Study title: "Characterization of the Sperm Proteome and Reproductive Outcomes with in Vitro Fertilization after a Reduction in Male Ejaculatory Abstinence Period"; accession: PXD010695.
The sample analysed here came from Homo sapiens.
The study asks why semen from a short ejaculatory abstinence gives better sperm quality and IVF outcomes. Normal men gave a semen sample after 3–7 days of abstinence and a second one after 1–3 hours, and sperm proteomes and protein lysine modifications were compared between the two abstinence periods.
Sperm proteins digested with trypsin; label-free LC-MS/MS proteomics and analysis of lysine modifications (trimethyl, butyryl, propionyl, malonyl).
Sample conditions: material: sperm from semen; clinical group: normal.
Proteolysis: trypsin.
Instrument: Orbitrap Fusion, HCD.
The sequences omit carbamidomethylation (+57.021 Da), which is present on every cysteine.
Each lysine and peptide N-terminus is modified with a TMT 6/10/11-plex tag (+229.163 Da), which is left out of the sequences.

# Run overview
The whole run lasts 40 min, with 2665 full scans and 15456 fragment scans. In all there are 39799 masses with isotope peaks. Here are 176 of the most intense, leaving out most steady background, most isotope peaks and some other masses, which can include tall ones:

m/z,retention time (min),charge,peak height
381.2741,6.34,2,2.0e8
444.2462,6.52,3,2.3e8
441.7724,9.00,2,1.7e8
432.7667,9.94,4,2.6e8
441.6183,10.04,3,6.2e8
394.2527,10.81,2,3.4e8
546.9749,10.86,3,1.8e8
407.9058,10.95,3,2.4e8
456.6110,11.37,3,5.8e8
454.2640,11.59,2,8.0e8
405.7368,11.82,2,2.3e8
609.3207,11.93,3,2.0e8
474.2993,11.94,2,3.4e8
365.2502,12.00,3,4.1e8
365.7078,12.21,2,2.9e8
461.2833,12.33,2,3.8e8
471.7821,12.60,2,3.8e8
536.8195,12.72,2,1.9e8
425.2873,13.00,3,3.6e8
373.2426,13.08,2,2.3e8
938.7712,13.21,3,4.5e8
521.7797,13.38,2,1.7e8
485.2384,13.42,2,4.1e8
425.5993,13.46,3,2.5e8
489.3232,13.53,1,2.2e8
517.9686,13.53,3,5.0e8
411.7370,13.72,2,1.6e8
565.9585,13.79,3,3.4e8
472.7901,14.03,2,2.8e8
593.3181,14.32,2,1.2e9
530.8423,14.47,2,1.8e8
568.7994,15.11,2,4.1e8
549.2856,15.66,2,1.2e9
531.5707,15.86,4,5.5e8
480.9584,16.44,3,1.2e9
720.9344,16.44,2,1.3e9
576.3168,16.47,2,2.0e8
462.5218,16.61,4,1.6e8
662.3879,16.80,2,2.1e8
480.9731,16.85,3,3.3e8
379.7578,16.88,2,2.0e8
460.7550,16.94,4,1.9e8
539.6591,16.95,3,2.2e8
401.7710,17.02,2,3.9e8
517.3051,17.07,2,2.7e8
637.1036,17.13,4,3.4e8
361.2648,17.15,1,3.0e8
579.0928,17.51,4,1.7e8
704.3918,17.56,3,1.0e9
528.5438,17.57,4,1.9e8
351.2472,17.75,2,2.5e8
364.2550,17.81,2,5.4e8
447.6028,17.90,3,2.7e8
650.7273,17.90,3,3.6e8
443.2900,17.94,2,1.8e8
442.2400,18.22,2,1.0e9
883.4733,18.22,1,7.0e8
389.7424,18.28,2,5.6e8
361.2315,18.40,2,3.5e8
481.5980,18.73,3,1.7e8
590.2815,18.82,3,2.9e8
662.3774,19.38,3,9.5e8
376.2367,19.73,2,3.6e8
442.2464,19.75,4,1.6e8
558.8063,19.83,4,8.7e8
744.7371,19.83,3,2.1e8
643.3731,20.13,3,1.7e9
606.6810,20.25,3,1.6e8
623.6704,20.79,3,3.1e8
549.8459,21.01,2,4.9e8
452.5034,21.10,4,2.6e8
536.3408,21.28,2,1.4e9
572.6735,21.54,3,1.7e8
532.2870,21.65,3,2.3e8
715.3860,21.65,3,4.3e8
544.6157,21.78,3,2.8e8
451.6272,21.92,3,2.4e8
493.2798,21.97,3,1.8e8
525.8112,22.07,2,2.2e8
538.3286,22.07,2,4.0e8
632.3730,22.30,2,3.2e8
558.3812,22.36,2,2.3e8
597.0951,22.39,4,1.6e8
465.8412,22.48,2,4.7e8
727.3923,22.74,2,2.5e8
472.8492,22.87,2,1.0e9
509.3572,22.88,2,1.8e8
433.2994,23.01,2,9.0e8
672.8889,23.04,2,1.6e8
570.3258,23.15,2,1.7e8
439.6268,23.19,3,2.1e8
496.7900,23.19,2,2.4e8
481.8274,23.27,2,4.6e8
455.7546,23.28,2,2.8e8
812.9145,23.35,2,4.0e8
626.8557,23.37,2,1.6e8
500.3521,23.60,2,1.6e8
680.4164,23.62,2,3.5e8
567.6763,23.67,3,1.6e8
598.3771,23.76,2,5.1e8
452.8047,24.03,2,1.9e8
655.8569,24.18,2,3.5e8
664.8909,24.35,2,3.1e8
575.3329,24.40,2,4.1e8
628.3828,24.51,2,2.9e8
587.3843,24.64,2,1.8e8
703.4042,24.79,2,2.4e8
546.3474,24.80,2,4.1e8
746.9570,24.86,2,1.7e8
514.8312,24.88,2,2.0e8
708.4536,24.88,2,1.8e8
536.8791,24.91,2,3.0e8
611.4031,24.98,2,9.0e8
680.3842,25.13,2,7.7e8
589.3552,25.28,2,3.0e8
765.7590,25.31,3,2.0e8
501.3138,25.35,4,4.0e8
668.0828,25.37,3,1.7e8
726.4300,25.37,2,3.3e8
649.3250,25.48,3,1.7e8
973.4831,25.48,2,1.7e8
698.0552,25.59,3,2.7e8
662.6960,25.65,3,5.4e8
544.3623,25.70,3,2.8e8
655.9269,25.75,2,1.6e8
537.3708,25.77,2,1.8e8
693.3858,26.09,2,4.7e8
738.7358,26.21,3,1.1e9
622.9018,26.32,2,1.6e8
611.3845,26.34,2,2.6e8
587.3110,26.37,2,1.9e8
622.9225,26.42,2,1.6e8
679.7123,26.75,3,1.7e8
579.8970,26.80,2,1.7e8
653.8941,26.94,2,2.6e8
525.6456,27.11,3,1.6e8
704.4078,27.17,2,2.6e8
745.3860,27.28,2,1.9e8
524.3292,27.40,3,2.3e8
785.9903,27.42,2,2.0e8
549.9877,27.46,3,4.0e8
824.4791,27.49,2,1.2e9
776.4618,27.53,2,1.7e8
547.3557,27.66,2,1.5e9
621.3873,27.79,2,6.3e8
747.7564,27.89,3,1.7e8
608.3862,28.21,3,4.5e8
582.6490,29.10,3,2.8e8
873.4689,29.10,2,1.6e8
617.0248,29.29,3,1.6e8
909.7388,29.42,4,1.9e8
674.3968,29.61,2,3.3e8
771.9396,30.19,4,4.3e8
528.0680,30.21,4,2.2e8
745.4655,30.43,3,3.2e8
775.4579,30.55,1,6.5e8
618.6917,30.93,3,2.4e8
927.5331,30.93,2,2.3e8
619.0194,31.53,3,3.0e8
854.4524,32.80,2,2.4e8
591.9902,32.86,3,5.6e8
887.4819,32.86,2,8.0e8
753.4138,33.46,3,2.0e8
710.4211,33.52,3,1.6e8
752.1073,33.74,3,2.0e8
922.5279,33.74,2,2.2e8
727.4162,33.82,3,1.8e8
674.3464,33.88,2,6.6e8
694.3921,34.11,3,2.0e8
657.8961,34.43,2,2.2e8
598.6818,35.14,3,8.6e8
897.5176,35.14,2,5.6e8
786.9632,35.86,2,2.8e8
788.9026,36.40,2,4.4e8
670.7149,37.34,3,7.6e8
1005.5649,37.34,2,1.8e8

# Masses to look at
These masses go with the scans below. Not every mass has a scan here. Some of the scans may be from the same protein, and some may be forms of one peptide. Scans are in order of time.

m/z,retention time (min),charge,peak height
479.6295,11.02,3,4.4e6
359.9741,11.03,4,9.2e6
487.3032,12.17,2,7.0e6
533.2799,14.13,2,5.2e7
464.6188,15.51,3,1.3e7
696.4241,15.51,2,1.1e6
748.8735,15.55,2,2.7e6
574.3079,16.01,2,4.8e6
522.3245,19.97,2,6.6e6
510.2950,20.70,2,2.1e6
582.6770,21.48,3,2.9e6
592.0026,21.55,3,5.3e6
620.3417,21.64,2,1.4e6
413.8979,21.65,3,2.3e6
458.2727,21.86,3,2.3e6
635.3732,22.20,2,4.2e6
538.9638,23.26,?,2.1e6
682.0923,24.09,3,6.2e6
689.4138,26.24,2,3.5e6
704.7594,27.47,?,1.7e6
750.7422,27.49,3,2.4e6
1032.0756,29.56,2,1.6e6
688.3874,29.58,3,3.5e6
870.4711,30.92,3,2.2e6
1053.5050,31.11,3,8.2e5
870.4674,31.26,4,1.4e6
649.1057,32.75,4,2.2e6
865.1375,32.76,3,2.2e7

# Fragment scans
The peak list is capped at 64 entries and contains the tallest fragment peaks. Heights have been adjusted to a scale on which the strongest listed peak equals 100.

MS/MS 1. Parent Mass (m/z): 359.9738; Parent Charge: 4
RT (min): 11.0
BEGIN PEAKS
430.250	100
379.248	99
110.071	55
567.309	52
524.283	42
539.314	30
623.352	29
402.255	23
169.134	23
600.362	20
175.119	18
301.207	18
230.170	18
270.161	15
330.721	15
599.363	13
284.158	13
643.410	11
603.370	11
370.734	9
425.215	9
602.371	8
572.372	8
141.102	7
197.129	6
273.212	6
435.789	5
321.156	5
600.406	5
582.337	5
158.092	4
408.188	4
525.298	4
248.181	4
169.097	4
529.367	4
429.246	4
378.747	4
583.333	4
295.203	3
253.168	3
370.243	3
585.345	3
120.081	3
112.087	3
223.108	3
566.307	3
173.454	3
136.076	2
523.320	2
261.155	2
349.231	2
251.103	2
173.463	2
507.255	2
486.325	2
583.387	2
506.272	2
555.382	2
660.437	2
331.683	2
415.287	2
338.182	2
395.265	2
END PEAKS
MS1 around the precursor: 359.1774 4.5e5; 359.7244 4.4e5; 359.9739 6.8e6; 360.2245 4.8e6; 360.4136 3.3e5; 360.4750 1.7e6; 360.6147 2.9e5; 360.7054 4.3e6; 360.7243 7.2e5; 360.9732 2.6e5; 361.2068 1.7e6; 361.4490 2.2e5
Leading candidate: AEHIPAGKR, 99%
Source protein: PDZ and LIM domain protein 5 (PDLIM5, Q96HC4)
Matched peaks:
imm H	110.07
imm R-NH3	112.09
internal PA-CO	141.10
y1-NH3	158.09
internal PA	169.10
y1	175.12
intact tag	230.17
y5 3+	253.17
a1	273.21
b3 2+	284.16
y3 2+	295.20
b1	301.21
y4 2+	330.72
y5-NH3 2+	370.73
y5 2+	379.25
a2	402.26
internal GK	415.29
b2	430.25
y6 2+	435.79
internal AGK	486.33
a3	539.31
b3	567.31
y3-NH3	572.37
y4-NH3	643.41
y4	660.44

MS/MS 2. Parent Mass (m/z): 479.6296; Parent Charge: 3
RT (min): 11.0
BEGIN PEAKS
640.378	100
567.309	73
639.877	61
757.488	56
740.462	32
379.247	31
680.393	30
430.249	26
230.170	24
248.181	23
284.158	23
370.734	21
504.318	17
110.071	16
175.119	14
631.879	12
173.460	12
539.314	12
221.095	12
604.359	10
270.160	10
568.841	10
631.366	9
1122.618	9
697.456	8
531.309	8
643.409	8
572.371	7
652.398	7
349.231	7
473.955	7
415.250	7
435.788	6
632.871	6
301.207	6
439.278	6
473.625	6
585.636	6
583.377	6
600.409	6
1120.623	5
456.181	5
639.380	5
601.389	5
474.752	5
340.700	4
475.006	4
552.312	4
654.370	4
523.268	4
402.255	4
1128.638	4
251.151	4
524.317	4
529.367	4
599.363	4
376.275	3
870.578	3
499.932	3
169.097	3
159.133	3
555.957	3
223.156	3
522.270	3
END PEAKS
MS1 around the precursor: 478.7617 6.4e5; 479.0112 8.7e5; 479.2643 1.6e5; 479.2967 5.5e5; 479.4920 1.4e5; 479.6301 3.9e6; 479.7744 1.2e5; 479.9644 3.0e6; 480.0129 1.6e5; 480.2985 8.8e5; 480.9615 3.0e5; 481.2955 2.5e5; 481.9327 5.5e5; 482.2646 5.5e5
Same neutral mass as scan 1, at another charge and at about the same time. The peaks in common include scan 1's b1, b2, b3, b3 2+, y1, y5 2+ and y6 2+.
Leading candidate: AEHIPAGKR, 99%
Source protein: PDZ and LIM domain protein 5 (PDLIM5, Q96HC4)
Matched peaks:
imm H	110.07
internal PA	169.10
y1	175.12
internal HI-CO	223.16
intact tag	230.17
internal HI	251.15
b3 2+	284.16
b1	301.21
b4 2+	340.70
y5-NH3 2+	370.73
y5 2+	379.25
a2	402.26
b2	430.25
y6 2+	435.79
precursor-H2O 3+	473.63
precursor-NH3 3+	473.96
y7 2+	504.32
a3	539.31
b3	567.31
y8 2+	568.84
y3-NH3	572.37
internal PAGK	583.38
b8 2+	631.88
y4-NH3	643.41
a4	652.40
b4	680.39
y5-NH3	740.46
y5	757.49
y6	870.58

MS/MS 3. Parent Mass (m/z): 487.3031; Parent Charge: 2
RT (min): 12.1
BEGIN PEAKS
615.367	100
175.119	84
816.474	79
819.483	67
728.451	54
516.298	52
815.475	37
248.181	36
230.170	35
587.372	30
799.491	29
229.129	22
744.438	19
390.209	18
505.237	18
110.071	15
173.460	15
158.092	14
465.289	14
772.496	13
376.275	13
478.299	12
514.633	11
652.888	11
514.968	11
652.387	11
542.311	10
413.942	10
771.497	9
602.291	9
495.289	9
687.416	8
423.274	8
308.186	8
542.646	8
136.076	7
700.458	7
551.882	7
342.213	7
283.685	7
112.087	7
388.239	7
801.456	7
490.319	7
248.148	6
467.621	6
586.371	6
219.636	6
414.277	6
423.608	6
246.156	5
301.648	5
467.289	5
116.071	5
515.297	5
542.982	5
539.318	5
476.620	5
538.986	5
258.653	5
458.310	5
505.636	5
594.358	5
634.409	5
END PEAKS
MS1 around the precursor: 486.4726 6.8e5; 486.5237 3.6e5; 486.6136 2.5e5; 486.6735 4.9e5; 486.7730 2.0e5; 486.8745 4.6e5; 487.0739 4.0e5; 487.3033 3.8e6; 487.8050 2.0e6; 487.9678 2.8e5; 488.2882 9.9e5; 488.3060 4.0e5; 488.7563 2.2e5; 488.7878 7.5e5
Leading candidate: GTQVIAR, 99%
Source protein: Polypeptide N-acetylgalactosaminyltransferase 3 (GALNT3, Q14435)
Matched peaks:
imm R-NH3	112.09
y1-NH3	158.09
y1	175.12
y2-NH3	229.13
intact tag	230.17
y2	246.16
y3-NH3	342.21
b2	388.24
y4	458.31
precursor-H2O 2+	478.30
b3	516.30
y5	586.37
a4	587.37
b4	615.37
y6	687.42
a5	700.46
b5	728.45
a6	771.50
b6	799.49

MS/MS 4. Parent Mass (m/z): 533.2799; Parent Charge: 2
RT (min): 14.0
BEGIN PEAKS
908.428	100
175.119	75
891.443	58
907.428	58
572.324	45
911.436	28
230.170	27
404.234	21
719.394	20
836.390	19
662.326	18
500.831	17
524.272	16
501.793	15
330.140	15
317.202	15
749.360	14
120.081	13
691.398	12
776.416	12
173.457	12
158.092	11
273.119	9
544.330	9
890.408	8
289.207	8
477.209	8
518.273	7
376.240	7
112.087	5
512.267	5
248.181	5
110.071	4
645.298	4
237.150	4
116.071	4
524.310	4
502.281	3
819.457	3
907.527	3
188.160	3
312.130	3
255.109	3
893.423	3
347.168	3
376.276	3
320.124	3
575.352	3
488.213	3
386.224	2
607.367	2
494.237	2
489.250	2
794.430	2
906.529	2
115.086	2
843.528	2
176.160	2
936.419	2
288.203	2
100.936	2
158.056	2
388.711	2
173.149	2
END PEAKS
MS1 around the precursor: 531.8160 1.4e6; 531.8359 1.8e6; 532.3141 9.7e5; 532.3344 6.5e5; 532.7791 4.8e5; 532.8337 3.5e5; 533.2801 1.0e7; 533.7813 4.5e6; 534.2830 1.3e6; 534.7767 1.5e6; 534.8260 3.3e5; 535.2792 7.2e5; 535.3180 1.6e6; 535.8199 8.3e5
Leading candidate: SSPAFGDR, 99%
Source protein: Delta-aminolevulinic acid dehydratase (ALAD, P13716)
Matched peaks:
imm R-NH3	112.09
imm F	120.08
y1-NH3	158.09
y1	175.12
intact tag	230.17
y2-NH3	273.12
a1	289.21
b1	317.20
internal FGD	320.12
y3-NH3	330.14
y3	347.17
a2	376.24
b2-H2O	386.22
b2	404.23
y4-NH3	477.21
internal PAFGD	488.21
y4	494.24
precursor-H2O 2+	524.27
a4	544.33
b4	572.32
y6-NH3	645.30
y6	662.33
a5	691.40
b5	719.39
y7	749.36
b6	776.42
b7	891.44

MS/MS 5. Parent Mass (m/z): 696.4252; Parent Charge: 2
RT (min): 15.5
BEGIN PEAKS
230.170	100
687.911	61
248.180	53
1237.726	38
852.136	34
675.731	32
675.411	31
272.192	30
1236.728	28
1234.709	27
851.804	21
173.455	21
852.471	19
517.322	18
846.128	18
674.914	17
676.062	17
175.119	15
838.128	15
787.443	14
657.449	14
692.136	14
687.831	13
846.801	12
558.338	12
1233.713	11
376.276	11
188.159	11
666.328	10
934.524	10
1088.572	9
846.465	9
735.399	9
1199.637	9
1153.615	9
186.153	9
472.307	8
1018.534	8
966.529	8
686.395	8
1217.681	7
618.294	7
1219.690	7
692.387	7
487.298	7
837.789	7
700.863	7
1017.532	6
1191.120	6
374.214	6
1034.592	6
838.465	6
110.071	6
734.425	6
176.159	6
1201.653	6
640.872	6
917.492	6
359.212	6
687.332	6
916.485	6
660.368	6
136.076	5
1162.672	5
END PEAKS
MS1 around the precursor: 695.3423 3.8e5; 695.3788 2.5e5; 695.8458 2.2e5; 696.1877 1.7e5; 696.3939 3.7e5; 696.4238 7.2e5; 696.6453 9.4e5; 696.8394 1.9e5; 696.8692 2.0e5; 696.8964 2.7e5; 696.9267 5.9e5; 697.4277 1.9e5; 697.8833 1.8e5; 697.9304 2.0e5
Leading candidate: EGYRPIAK, 90%
Source protein: Isoform 3 of Dynein axonemal heavy chain 12 (DNAH12, Q6ZR08-3)
Matched peaks:
imm Y	136.08
intact tag	230.17
b1	359.21
y1	376.28
y7 2+	517.32
y4	657.45
precursor-NH3 2+	687.91
b4	735.40

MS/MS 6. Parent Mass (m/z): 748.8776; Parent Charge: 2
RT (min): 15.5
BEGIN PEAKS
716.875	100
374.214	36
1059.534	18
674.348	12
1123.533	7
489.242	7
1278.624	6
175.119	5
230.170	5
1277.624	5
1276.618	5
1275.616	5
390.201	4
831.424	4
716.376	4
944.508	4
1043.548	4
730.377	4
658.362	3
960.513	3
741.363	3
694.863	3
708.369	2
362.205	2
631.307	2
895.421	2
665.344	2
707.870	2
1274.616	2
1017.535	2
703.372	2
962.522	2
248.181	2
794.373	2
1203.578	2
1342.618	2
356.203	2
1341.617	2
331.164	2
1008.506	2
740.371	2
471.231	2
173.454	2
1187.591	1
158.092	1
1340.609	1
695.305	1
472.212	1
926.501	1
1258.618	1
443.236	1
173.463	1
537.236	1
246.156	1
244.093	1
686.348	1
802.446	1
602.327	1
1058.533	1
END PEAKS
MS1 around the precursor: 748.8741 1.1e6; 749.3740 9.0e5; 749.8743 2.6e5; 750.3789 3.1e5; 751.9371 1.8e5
Leading candidate: CM(ox)GTVTLN(deam)QAR, 99%
Source protein: Cathelicidin antimicrobial peptide (CAMP, P49913)
Matched peaks:
y1-NH3	158.09
y1	175.12
intact tag	230.17
y2	246.16
y3-H2O	356.20
a1	362.21
y3	374.21
b1	390.20
y4-H2O	471.23
y4-NH3	472.21
y4	489.24
b2	537.24
y5	602.33
b4-CH4SO	631.31
y6-NH3	686.35
b4	695.31
y6	703.37
precursor-CH4SO 2+	716.88
b5-CH4SO	730.38
b5	794.37
y7	802.45
b6-CH4SO	831.42
b6	895.42
b7-CH4SO	944.51
y9	960.51
b7	1008.51
y10-CH4SO	1043.55
b8-CH4SO	1059.53
b8	1123.53
b9-CH4SO	1187.59

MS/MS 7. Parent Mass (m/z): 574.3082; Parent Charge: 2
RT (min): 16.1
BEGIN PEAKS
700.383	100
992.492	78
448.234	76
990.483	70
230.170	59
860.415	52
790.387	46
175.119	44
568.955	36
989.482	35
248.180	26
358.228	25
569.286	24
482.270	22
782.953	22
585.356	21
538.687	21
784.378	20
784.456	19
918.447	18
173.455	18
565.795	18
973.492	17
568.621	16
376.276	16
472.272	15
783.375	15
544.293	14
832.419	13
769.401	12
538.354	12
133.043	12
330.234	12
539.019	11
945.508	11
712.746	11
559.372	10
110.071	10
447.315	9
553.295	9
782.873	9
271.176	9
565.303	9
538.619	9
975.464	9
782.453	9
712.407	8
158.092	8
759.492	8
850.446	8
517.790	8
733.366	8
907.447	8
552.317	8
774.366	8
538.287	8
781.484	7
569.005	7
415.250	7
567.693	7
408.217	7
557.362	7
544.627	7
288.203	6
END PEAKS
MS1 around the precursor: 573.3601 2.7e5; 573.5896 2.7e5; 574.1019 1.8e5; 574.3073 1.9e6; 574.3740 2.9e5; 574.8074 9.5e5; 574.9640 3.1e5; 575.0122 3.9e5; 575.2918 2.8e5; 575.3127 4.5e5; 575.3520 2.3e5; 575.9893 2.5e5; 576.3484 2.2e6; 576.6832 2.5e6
Leading candidate: QGGIDCIR, 99%
Source protein: Isoform 3 of Dynein axonemal heavy chain 12 (DNAH12, Q6ZR08-3)
Matched peaks:
imm C(cam)	133.04
y1-NH3	158.09
y1	175.12
intact tag	230.17
y2-NH3	271.18
y2	288.20
a1	330.23
b1	358.23
b2	415.25
y3	448.23
b3	472.27
a4	557.36
precursor-H2O 2+	565.30
precursor-NH3 2+	565.80
b4	585.36
b5	700.38
y6	733.37
y7	790.39
a6	832.42
b6	860.42
a7	945.51
b7	973.49

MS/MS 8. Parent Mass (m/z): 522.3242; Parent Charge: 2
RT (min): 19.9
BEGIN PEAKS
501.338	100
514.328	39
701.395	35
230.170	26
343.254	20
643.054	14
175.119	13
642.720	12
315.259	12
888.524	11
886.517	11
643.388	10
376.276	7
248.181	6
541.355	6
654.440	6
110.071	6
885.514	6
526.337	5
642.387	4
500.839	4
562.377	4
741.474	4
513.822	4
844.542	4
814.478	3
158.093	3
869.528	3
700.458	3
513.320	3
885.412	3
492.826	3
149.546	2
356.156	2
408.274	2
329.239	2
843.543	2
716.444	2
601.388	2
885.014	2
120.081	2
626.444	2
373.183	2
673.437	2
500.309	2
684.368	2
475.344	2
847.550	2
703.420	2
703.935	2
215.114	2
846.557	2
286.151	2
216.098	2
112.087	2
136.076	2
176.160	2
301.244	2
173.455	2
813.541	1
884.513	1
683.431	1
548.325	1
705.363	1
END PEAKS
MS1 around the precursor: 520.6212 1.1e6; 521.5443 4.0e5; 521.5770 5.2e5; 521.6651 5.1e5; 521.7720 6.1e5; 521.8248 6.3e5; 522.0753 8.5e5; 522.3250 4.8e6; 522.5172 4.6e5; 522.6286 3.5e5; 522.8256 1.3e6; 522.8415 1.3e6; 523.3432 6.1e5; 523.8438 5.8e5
Leading candidate: LPTISQR, 98%
Source protein: Mitochondrial import receptor subunit TOM20 homolog (TOMM20, Q15388)
Matched peaks:
imm R-NH3	112.09
y1-NH3	158.09
y1	175.12
intact tag	230.17
y2-NH3	286.15
a1	315.26
b1	343.25
y3-NH3	373.18
precursor-H2O 2+	513.32
precursor-H2O 2+ M+1	513.82
b3	541.36
a4	626.44
b4	654.44
y6-NH3	684.37
y6	701.40
b5	741.47
b6	869.53

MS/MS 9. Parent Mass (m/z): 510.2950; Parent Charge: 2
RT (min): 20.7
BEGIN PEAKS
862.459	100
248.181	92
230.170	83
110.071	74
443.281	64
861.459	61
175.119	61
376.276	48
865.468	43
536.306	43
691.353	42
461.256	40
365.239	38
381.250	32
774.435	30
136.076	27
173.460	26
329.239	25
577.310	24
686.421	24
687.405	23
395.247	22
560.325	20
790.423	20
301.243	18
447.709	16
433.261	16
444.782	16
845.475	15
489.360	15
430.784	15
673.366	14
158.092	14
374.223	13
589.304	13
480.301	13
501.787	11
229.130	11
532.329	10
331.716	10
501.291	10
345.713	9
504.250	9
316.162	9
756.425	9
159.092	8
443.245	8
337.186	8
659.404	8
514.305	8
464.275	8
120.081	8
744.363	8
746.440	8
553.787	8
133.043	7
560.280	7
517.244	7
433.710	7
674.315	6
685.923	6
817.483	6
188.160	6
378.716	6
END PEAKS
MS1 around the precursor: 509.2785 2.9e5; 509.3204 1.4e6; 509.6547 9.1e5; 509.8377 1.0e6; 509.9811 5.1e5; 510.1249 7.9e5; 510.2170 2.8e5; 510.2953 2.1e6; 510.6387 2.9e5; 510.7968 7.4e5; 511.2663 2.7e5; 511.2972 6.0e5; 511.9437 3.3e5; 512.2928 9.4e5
Leading candidate: VNPFSAR, 99%
Source protein: Dual specificity testis-specific protein kinase 2 (TESK2, Q96S53)
Matched peaks:
imm F	120.08
y1-NH3	158.09
y1	175.12
y2-NH3	229.13
intact tag	230.17
a1	301.24
y3-NH3	316.16
b1	329.24
b2	443.28
precursor-H2O 2+	501.29
precursor-NH3 2+	501.79
y5-NH3	560.28
y5	577.31
a4	659.40
b4	687.41
y6	691.35
a5	746.44
b5-H2O	756.43
b5	774.44
a6	817.48
b6	845.48

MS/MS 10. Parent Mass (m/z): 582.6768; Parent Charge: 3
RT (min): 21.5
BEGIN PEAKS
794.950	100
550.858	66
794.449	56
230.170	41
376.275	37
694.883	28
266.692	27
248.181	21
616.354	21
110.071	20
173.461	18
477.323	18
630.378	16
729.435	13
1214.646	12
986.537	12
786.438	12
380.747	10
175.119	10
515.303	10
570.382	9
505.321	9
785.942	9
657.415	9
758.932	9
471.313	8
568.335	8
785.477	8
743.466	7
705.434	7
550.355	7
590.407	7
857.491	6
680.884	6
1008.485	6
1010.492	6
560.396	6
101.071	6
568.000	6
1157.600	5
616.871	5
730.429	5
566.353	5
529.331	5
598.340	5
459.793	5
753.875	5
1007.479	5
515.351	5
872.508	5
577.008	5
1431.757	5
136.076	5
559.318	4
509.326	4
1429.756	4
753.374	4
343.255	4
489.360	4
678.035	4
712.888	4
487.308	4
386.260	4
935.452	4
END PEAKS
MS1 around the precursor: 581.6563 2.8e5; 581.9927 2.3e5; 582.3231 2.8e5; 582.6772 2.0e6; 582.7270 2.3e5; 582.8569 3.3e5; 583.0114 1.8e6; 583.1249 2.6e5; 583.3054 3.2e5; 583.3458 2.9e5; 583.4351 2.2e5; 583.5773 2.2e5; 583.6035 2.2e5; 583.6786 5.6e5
Leading candidate: GVETLQEIDRK, 99%
Source protein: Protein WWC3 (WWC3, Q9ULE0)
Matched peaks:
imm Q	101.07
intact tag	230.17
y2 2+	266.69
y1	376.28
y4 2+	380.75
b2	386.26
a3	487.31
b3	515.30
y2-NH3	515.35
b4-H2O	598.34
b4	616.35
y3-NH3	630.38
y9 2+	680.88
b5	729.44
y4-NH3	743.47
b6	857.49
y5-NH3	872.51
b7	986.54
b9	1214.65

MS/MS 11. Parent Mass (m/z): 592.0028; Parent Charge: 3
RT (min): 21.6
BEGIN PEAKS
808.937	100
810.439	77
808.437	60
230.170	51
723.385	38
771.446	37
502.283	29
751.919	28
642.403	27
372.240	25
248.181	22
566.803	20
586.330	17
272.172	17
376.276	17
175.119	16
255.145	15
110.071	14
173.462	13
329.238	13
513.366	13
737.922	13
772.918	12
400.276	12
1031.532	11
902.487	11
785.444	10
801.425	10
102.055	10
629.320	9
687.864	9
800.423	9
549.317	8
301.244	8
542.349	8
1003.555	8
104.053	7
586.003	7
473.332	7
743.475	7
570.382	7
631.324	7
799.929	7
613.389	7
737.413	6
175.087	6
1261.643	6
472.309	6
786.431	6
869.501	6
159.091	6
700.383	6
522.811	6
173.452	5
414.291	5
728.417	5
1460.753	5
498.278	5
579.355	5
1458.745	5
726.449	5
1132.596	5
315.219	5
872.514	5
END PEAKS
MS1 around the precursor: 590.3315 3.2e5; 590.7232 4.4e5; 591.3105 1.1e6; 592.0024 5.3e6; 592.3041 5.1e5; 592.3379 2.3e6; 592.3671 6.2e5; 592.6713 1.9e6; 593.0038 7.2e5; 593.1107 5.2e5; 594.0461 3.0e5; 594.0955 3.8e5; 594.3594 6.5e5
Leading candidate: VALEEMENKPR, 99%
Source protein: E3 ubiquitin-protein ligase UBR4 (UBR4, Q5T4S7)
Matched peaks:
imm E	102.06
imm M	104.05
y1	175.12
intact tag	230.17
y2-NH3	255.15
y2	272.17
a1	301.24
y3 2+	315.22
b1	329.24
y4 2+	372.24
b2	400.28
internal NK	472.31
y6 2+	502.28
b3	513.37
y7 2+	566.80
precursor-H2O 3+	586.00
precursor-NH3 3+	586.33
y8 2+	631.32
b4	642.40
y9 2+	687.86
y10 2+	723.39
y4-NH3	726.45
y4	743.48
b9 2+	751.92
b5	771.45
y5	872.51
b6	902.49
y6	1003.56
b7	1031.53
y7	1132.60
y8	1261.64

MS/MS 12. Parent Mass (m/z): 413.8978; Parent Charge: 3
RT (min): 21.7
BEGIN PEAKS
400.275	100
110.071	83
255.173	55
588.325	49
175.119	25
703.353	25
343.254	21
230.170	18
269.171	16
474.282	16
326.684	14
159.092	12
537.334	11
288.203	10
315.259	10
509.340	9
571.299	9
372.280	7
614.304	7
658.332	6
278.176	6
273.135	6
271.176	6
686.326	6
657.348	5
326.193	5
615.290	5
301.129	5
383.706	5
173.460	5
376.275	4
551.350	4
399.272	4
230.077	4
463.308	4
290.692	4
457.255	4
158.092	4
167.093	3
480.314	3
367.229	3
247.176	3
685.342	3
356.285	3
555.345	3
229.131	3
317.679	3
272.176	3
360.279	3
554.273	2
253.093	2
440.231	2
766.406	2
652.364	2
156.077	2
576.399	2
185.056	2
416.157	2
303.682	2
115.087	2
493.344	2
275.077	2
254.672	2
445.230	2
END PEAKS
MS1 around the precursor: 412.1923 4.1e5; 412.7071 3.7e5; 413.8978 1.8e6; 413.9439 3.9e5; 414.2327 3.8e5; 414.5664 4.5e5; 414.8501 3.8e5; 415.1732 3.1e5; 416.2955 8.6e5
Leading candidate: LGHN(deam)NWLR, 99%
Source protein: E3 ubiquitin-protein ligase UBR4 (UBR4, Q5T4S7)
Matched peaks:
imm H	110.07
y1-NH3	158.09
imm W	159.09
y1	175.12
y3-NH3 2+	229.13
internal N(deam)N	230.08
intact tag	230.17
internal HN(deam)	253.09
b3 2+	269.17
y2-NH3	271.18
internal NW-CO	273.14
y2	288.20
internal NW	301.13
a1	315.26
b4-H2O 2+	317.68
b4 2+	326.68
b1	343.25
a2	372.28
b5 2+	383.71
b2	400.28
internal N(deam)NW	416.16
y3-NH3	457.26
y3	474.28
a3	509.34
b3	537.33
y4-NH3	571.30
y4	588.33
b4	652.36
y5-NH3	686.33
y5	703.35
b5	766.41

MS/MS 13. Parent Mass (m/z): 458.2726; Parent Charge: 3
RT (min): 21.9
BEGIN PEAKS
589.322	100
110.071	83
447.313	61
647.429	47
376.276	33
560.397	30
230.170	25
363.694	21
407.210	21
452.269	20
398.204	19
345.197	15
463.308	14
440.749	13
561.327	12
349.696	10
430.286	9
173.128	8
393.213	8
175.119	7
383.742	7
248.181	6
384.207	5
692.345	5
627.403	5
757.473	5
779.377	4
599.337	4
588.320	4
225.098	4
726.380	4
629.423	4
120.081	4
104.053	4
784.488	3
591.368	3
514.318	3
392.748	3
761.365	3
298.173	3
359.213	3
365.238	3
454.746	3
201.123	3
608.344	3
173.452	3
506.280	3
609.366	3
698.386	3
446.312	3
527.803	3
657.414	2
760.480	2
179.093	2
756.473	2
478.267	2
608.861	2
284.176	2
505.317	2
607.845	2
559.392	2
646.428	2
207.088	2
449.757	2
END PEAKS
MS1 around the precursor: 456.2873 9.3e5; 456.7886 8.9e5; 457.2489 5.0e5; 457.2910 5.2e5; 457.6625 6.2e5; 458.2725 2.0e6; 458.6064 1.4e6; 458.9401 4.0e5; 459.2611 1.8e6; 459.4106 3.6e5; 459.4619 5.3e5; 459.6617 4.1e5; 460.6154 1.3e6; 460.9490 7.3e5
Leading candidate: DLMHSLAK, 99%
Source protein: Protein WWC3 (WWC3, Q9ULE0)
Matched peaks:
imm M	104.05
imm H	110.07
internal SL-CO	173.13
internal SL	201.12
internal HS-H2O	207.09
internal HS	225.10
intact tag	230.17
b1	345.20
b4 2+	363.69
y1	376.28
y5-H2O 2+	383.74
y5 2+	392.75
b5-H2O 2+	398.20
b5 2+	407.21
a2	430.29
y2	447.31
y6-NH3 2+	449.76
precursor-H2O 3+	452.27
b6-H2O 2+	454.75
y3	560.40
a3	561.33
b3	589.32
y4-H2O	629.42
y4	647.43
a4	698.39
b4	726.38
y5	784.49

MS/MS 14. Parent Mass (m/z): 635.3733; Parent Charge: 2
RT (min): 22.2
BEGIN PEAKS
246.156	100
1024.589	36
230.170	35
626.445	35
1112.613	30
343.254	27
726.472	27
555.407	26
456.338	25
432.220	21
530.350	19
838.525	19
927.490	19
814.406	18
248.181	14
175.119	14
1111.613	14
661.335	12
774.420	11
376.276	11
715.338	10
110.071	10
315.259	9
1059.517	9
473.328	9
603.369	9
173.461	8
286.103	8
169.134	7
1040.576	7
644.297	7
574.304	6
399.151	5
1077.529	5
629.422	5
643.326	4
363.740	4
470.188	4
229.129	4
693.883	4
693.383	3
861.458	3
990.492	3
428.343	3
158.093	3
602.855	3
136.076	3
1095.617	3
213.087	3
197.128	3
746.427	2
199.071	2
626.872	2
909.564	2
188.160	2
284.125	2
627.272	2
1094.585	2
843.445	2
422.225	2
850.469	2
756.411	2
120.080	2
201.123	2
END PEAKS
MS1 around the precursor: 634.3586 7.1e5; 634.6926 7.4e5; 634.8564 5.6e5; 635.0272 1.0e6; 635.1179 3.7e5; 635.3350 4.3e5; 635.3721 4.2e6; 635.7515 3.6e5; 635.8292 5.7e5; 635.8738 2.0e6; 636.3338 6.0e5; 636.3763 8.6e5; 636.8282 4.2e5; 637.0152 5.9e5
Leading candidate: LIVAPDADAR, 99%
Source protein: Zinc transporter 7 (SLC30A7, Q8NEW0)
Matched peaks:
y1-NH3	158.09
y1	175.12
internal PD	213.09
y2-NH3	229.13
intact tag	230.17
y2	246.16
internal APD	284.13
a1	315.26
b1	343.25
internal PDAD	399.15
a2	428.34
y4	432.22
b2	456.34
internal PDADA	470.19
b3	555.41
b4	626.45
y6-NH3	627.27
y6	644.30
y7	715.34
y8	814.41
b6	838.53
b7	909.56
y9	927.49
b8	1024.59
b9	1095.62
Probably mixed in: SAADSISESVPVGPK [z=3] - y1 376.28, y2 473.33, y3 530.35, b4 574.30, y4 629.42, b5 661.34, y5 726.47, b6 774.42, b7 861.46, b8 990.49, b9 1077.53

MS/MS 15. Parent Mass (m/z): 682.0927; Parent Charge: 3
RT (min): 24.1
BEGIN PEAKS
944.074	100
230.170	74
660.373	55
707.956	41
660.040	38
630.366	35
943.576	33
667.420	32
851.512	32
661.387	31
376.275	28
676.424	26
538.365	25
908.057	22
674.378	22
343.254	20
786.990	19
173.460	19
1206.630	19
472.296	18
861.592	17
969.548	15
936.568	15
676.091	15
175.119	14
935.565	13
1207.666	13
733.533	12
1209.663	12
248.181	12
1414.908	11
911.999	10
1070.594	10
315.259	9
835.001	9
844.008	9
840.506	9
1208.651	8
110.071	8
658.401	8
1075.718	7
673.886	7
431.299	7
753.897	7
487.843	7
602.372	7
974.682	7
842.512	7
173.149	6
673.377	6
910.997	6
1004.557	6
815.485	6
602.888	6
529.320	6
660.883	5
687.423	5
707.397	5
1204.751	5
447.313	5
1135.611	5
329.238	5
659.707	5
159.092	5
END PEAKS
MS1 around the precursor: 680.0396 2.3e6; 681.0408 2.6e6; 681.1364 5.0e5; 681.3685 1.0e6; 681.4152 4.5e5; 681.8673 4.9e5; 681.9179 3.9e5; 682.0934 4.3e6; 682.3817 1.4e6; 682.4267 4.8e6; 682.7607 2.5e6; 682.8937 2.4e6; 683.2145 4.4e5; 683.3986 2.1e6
Leading candidate: IEGTPLETIQKK, 99%
Source protein: NADH dehydrogenase [ubiquinone] 1 beta subcomplex subunit 3 (NDUFB3, O43676)
Matched peaks:
intact tag	230.17
a1	315.26
b1	343.25
y1	376.28
y3 2+	431.30
b2	472.30
y4 2+	487.84
b3	529.32
y5 2+	538.37
a4	602.37
y6 2+	602.89
b4	630.37
precursor-H2O 3+	676.09
precursor-NH3 3+	676.42
y8 2+	707.96
y2	733.53
y10 2+	786.99
b11 2+	835.00
b6	840.51
y11-H2O 2+	842.51
y11 2+	851.51
y3	861.59
b7	969.55
y4	974.68
b8	1070.59
y5	1075.72
y8	1414.91

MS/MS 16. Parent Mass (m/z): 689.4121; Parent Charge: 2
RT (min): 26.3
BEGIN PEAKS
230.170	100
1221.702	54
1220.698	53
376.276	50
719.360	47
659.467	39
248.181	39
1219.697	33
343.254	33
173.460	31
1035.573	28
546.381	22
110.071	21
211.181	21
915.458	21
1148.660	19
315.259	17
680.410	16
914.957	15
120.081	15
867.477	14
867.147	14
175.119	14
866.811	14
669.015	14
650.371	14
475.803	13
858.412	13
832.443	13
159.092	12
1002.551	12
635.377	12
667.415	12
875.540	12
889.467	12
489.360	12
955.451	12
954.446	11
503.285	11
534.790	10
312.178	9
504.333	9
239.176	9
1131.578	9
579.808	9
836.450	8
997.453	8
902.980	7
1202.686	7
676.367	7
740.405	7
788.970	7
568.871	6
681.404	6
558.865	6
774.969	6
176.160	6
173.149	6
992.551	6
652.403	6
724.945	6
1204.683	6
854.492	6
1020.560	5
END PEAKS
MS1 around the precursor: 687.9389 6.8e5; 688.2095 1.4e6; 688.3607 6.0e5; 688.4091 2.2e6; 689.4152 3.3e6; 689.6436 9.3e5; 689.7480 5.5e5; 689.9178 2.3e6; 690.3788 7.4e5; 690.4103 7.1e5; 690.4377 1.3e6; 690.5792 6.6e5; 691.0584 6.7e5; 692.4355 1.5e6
Leading candidate: LCTDLGLK, 99%
Source protein: Intraflagellar transport protein 88 homolog (IFT88, Q13099)
Matched peaks:
intact tag	230.17
a1	315.26
b1	343.25
y1	376.28
y2	489.36
b2	503.29
y3	546.38
y4	659.47
precursor-H2O 2+	680.41
b4	719.36
b5	832.44
y6	875.54
b6	889.47
b7	1002.55
y7	1035.57

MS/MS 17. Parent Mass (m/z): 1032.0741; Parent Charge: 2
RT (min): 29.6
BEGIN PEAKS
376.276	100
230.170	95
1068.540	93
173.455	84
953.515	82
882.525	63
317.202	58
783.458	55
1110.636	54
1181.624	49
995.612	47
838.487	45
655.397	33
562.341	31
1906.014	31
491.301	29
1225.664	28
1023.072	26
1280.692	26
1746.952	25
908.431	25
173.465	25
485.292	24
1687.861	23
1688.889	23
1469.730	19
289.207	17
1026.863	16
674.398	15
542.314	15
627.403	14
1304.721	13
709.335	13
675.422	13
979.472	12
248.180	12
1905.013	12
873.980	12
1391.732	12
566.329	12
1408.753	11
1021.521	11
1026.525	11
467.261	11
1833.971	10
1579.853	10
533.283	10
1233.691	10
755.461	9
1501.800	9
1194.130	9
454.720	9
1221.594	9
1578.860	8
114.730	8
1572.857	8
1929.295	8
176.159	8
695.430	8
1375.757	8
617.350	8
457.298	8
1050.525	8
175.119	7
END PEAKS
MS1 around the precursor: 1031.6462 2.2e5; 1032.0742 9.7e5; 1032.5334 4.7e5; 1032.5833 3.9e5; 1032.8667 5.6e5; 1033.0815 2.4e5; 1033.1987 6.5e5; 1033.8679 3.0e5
Leading candidate: SPAGLQVLN(deam)DYLADK, 99%
Source protein: Elongation factor 1-beta (EEF1B2, P24534)
Matched peaks:
intact tag	230.17
a1	289.21
b1	317.20
y1	376.28
a3	457.30
internal PAGLQ	467.26
b3	485.29
y2	491.30
b4	542.31
y3	562.34
internal PAGLQV	566.33
a5	627.40
b5	655.40
y4	675.42
a6	755.46
b6	783.46
y5	838.49
y14 2+	873.98
b7	882.53
y6	953.52
b8	995.61
precursor-H2O 2+	1023.07
y7-H2O	1050.53
y7	1068.54
b9	1110.64
y8	1181.62
b10	1225.66
y9	1280.69
y10-NH3	1391.73
y10	1408.75
b12	1501.80
b13	1572.86
y12	1578.86
y12 M+1	1579.85
b14	1687.86
y14	1746.95

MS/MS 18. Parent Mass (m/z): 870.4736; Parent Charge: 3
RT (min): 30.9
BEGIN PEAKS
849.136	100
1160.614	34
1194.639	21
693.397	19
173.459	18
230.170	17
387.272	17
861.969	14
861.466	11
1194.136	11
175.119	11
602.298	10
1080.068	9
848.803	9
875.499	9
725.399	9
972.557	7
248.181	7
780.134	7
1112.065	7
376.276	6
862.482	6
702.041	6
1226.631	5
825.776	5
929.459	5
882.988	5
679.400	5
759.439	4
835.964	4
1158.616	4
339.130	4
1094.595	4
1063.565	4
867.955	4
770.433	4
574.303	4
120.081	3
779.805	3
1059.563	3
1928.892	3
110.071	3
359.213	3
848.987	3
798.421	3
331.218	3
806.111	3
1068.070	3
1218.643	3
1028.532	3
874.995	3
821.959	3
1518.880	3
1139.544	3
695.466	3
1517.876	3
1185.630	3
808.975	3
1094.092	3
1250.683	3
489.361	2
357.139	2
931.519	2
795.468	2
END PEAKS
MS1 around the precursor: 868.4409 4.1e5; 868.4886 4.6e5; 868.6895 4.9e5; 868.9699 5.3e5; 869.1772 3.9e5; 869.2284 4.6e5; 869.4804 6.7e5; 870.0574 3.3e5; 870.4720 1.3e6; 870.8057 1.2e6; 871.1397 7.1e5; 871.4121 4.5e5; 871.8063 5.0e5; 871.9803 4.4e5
Leading candidate: EGADM(ox)LMVKPGMPYLDIVR, 60%; EGADMLM(ox)VKPGMPYLDIVR, 30%
Source protein: Delta-aminolevulinic acid dehydratase (ALAD, P13716)
Matched peaks under the best match:
y1	175.12
intact tag	230.17
a1	331.22
b1	359.21
y3	387.27
a4	574.30
b4	602.30
b9 2+	725.40
y11 2+	759.44
b6-CH4SO	798.42
y12 2+	808.98
precursor-CH4SO 3+	849.14
b12 2+	867.96
y7	875.50
b7-CH4SO	929.46
b8-CH4SO	1028.53
y9	1063.57
b16 2+	1112.07
y10	1160.61
y11	1517.88
y11 M+1	1518.88

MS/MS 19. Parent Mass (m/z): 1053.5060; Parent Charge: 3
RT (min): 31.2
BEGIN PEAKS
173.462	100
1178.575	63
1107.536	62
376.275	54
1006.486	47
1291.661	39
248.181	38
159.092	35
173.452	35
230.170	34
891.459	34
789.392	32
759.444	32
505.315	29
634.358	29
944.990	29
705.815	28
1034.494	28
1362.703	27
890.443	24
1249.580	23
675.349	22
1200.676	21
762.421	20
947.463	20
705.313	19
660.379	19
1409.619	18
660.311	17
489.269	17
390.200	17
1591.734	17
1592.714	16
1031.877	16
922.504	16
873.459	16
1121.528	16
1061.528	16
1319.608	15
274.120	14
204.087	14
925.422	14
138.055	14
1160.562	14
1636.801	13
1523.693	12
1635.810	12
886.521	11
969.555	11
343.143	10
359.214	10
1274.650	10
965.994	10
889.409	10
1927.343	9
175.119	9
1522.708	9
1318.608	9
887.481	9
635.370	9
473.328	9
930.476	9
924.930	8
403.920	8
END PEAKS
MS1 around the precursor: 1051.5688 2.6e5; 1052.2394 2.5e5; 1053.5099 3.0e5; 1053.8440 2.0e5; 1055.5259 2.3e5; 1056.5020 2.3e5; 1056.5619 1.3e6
Leading candidate: CVWNTGSSQCISWALATDEQEEK at M+1, 99%
Source protein: Attractin (ATRN, O75882)
Matched peaks:
imm W	159.09
intact tag	230.17
internal CI	274.12
y1	376.28
b1	390.20
b2	489.27
y2	505.32
y3	634.36
b3	675.35
y4	762.42
b4	789.39
y5-H2O	873.46
b5	890.44
y5	891.46
b6	947.46
y6	1006.49
b7	1034.49
y7	1107.54
b8	1121.53
y8-H2O	1160.56
y8	1178.58
b9	1249.58
y9	1291.66
y10	1362.70
b10	1409.62
b11	1522.71
b12-H2O	1591.73
b12-NH3	1592.71
y12	1635.81
y12 M+1	1636.80

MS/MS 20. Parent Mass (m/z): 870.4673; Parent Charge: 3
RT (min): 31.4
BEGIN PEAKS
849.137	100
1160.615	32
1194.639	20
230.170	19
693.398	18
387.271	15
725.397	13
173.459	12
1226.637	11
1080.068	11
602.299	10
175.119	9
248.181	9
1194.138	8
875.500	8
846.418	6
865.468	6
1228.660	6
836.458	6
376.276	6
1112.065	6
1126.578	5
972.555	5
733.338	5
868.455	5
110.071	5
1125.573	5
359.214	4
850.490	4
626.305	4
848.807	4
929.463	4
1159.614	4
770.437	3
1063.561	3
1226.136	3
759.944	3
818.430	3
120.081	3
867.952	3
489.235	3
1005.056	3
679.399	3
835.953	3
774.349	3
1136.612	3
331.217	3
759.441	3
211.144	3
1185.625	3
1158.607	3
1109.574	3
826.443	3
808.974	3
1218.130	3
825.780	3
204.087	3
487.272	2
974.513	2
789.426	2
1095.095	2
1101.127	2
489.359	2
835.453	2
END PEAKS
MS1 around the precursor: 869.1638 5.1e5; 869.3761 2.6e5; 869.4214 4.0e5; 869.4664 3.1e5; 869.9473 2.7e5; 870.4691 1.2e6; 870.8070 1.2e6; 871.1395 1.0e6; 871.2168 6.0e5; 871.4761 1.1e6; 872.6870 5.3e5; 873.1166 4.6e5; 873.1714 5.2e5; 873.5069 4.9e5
Leading candidate: EGADMLM(ox)VKPGMPYLDIVR, 99%
Source protein: Delta-aminolevulinic acid dehydratase (ALAD, P13716)
Matched peaks:
y1	175.12
intact tag	230.17
a1	331.22
b1	359.21
y3	387.27
b3	487.27
internal PYLD	489.24
b4	602.30
b9 2+	725.40
b5	733.34
y11 2+	759.44
y11 2+ M+1	759.94
y12 2+	808.97
a6	818.43
b6	846.42
precursor-CH4SO 3+	849.14
b12 2+	867.95
b12 2+ M+1	868.46
y7	875.50
b7-CH4SO	929.46
y9	1063.56
b16 2+	1112.07
b17-H2O 2+	1159.61
y10	1160.62

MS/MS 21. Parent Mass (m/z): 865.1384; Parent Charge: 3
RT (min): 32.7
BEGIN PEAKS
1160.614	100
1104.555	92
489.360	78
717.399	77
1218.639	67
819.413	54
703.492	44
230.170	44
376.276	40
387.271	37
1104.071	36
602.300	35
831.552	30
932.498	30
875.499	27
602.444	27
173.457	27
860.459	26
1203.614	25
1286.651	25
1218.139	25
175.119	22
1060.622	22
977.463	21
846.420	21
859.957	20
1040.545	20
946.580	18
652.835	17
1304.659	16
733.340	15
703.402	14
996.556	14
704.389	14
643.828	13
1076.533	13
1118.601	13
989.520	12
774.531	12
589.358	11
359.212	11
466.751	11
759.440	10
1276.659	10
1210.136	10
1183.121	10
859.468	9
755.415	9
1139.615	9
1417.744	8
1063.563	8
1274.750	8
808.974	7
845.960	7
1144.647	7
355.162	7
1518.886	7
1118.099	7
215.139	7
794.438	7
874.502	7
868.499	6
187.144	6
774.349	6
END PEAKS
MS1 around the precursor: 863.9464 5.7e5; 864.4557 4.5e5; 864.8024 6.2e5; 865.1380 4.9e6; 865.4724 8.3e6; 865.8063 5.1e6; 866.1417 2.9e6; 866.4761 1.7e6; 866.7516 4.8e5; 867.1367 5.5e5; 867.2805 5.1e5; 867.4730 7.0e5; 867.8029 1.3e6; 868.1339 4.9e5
Compared with scan 20, this peptide measures about 15.99 Da lighter. Shared peaks include that scan's b6, y1, y3, y7, y9, y10, y11 2+ and y12 2+. Moved by the same mass, divided by the ion's charge: that scan's b9 2+ to 717.40, b12 2+ to 859.96, b16 2+ to 1104.07.
Leading candidate: EGADMLMVKPGMPYLDIVR, 99%
Source protein: Delta-aminolevulinic acid dehydratase (ALAD, P13716)
Matched peaks:
y1	175.12
intact tag	230.17
b1	359.21
y3	387.27
b4	602.30
b9 2+	717.40
b5	733.34
y11 2+	759.44
b11 2+	794.44
y12 2+	808.97
b6	846.42
precursor-NH3 3+	859.47
b12 2+	859.96
b12 2+ M+1	860.46
y13 2+	874.50
y7	875.50
b7	977.46
y8-NH3	989.52
y15 2+	996.56
y9	1063.56
b8	1076.53
b16 2+	1104.07
y18 2+	1118.10
y18 2+ M+1	1118.60
y10	1160.61
b18 2+	1210.14

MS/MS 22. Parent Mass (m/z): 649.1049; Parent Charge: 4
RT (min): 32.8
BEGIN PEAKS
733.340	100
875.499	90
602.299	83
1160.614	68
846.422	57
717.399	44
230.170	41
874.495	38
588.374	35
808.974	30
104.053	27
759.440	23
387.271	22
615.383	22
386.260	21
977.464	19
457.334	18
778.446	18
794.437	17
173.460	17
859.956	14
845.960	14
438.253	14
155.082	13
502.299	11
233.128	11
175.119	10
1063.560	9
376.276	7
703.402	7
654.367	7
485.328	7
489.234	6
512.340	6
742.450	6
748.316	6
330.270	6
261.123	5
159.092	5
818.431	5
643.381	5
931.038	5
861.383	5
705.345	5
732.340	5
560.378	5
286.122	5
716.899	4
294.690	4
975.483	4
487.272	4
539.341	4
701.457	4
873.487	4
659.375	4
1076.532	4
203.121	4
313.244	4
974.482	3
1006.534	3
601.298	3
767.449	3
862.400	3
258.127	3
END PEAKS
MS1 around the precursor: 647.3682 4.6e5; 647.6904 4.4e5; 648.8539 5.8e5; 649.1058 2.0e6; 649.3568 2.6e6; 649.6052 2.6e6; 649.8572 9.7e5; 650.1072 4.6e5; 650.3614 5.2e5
The same neutral mass as scan 21, at another charge and at about the same time. Shared peaks include that scan's y1, y3, y7, y9, y10, y11 2+, y12 2+ and y13 2+.
Leading candidate: EGADMLMVKPGMPYLDIVR, 99%
Source protein: Delta-aminolevulinic acid dehydratase (ALAD, P13716)
Matched peaks:
imm M	104.05
internal PG	155.08
y1	175.12
intact tag	230.17
internal PY-CO	233.13
internal PY	261.12
internal PGM	286.12
y3	387.27
y7 2+	438.25
internal VK	457.33
b3	487.27
internal PYLD	489.23
y4	502.30
internal KPG	512.34
internal MVK	588.37
b4	602.30
y5	615.38
internal KPGM	643.38
internal LMVK	701.46
a5	705.35
b9 2+	717.40
b5	733.34
y11 2+	759.44
y6	778.45
b11 2+	794.44
y12 2+	808.97
a6	818.43
b6	846.42
b12 2+	859.96
y13 2+	874.50
y7	875.50
y14 2+	931.04
b7	977.46
y8	1006.53
y9	1063.56
b8	1076.53
y10	1160.61

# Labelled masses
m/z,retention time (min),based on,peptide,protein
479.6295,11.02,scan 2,AEHIPAGKR,PDLIM5
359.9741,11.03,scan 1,AEHIPAGKR,PDLIM5
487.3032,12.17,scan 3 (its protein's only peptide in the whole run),GTQVIAR,GALNT3 (rests on one peptide)
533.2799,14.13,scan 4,SSPAFGDR,ALAD
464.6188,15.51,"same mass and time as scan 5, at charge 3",EGYRPIAK,DNAH12
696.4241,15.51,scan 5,EGYRPIAK,DNAH12
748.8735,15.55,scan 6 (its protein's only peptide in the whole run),CM(ox)GTVTLN(deam)QAR,CAMP (rests on one peptide)
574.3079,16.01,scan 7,QGGIDCIR,DNAH12
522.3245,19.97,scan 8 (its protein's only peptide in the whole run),LPTISQR,TOMM20 (rests on one peptide)
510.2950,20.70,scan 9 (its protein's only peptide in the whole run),VNPFSAR,TESK2 (rests on one peptide)
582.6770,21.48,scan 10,GVETLQEIDRK,WWC3
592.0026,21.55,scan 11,VALEEMENKPR,UBR4
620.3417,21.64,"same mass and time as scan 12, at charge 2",LGHN(deam)NWLR,UBR4
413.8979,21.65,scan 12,LGHN(deam)NWLR,UBR4
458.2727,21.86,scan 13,DLMHSLAK,WWC3
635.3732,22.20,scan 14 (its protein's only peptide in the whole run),LIVAPDADAR,SLC30A7 (rests on one peptide)
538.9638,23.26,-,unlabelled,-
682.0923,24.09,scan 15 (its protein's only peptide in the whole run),IEGTPLETIQKK,NDUFB3 (rests on one peptide)
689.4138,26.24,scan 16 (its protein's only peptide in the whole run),LCTDLGLK,IFT88 (rests on one peptide)
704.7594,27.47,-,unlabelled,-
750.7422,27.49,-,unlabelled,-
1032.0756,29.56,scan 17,SPAGLQVLN(deam)DYLADK,EEF1B2
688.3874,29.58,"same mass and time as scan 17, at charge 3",SPAGLQVLN(deam)DYLADK,EEF1B2
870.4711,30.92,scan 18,EGADM(ox)LMVKPGMPYLDIVR (site uncertain),ALAD
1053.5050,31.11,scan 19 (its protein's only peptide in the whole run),CVWNTGSSQCISWALATDEQEEK at M+1,ATRN (rests on one peptide)
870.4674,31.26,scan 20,EGADMLM(ox)VKPGMPYLDIVR,ALAD
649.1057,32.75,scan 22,EGADMLMVKPGMPYLDIVR,ALAD
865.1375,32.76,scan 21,EGADMLMVKPGMPYLDIVR,ALAD

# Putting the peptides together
- Scans 4, 18, 20, 21 and 22: 2 peptides of Delta-aminolevulinic acid dehydratase (ALAD, P13716). These scans cover residues 214-221 and 244-262 of its 330 residues.
- Scans 5 and 7: 2 peptides of Isoform 3 of Dynein axonemal heavy chain 12 (DNAH12, Q6ZR08-3). These scans cover residues 124-131 and 267-274 of its 1093 residues.
- Scans 10 and 13: 2 peptides of Protein WWC3 (WWC3, Q9ULE0). These scans cover residues 244-254 and 290-297 of its 1216 residues.
- Scans 11 and 12: 2 peptides of E3 ubiquitin-protein ligase UBR4 (UBR4, Q5T4S7). These scans cover residues 4123-4130 and 4862-4872 of its 5183 residues.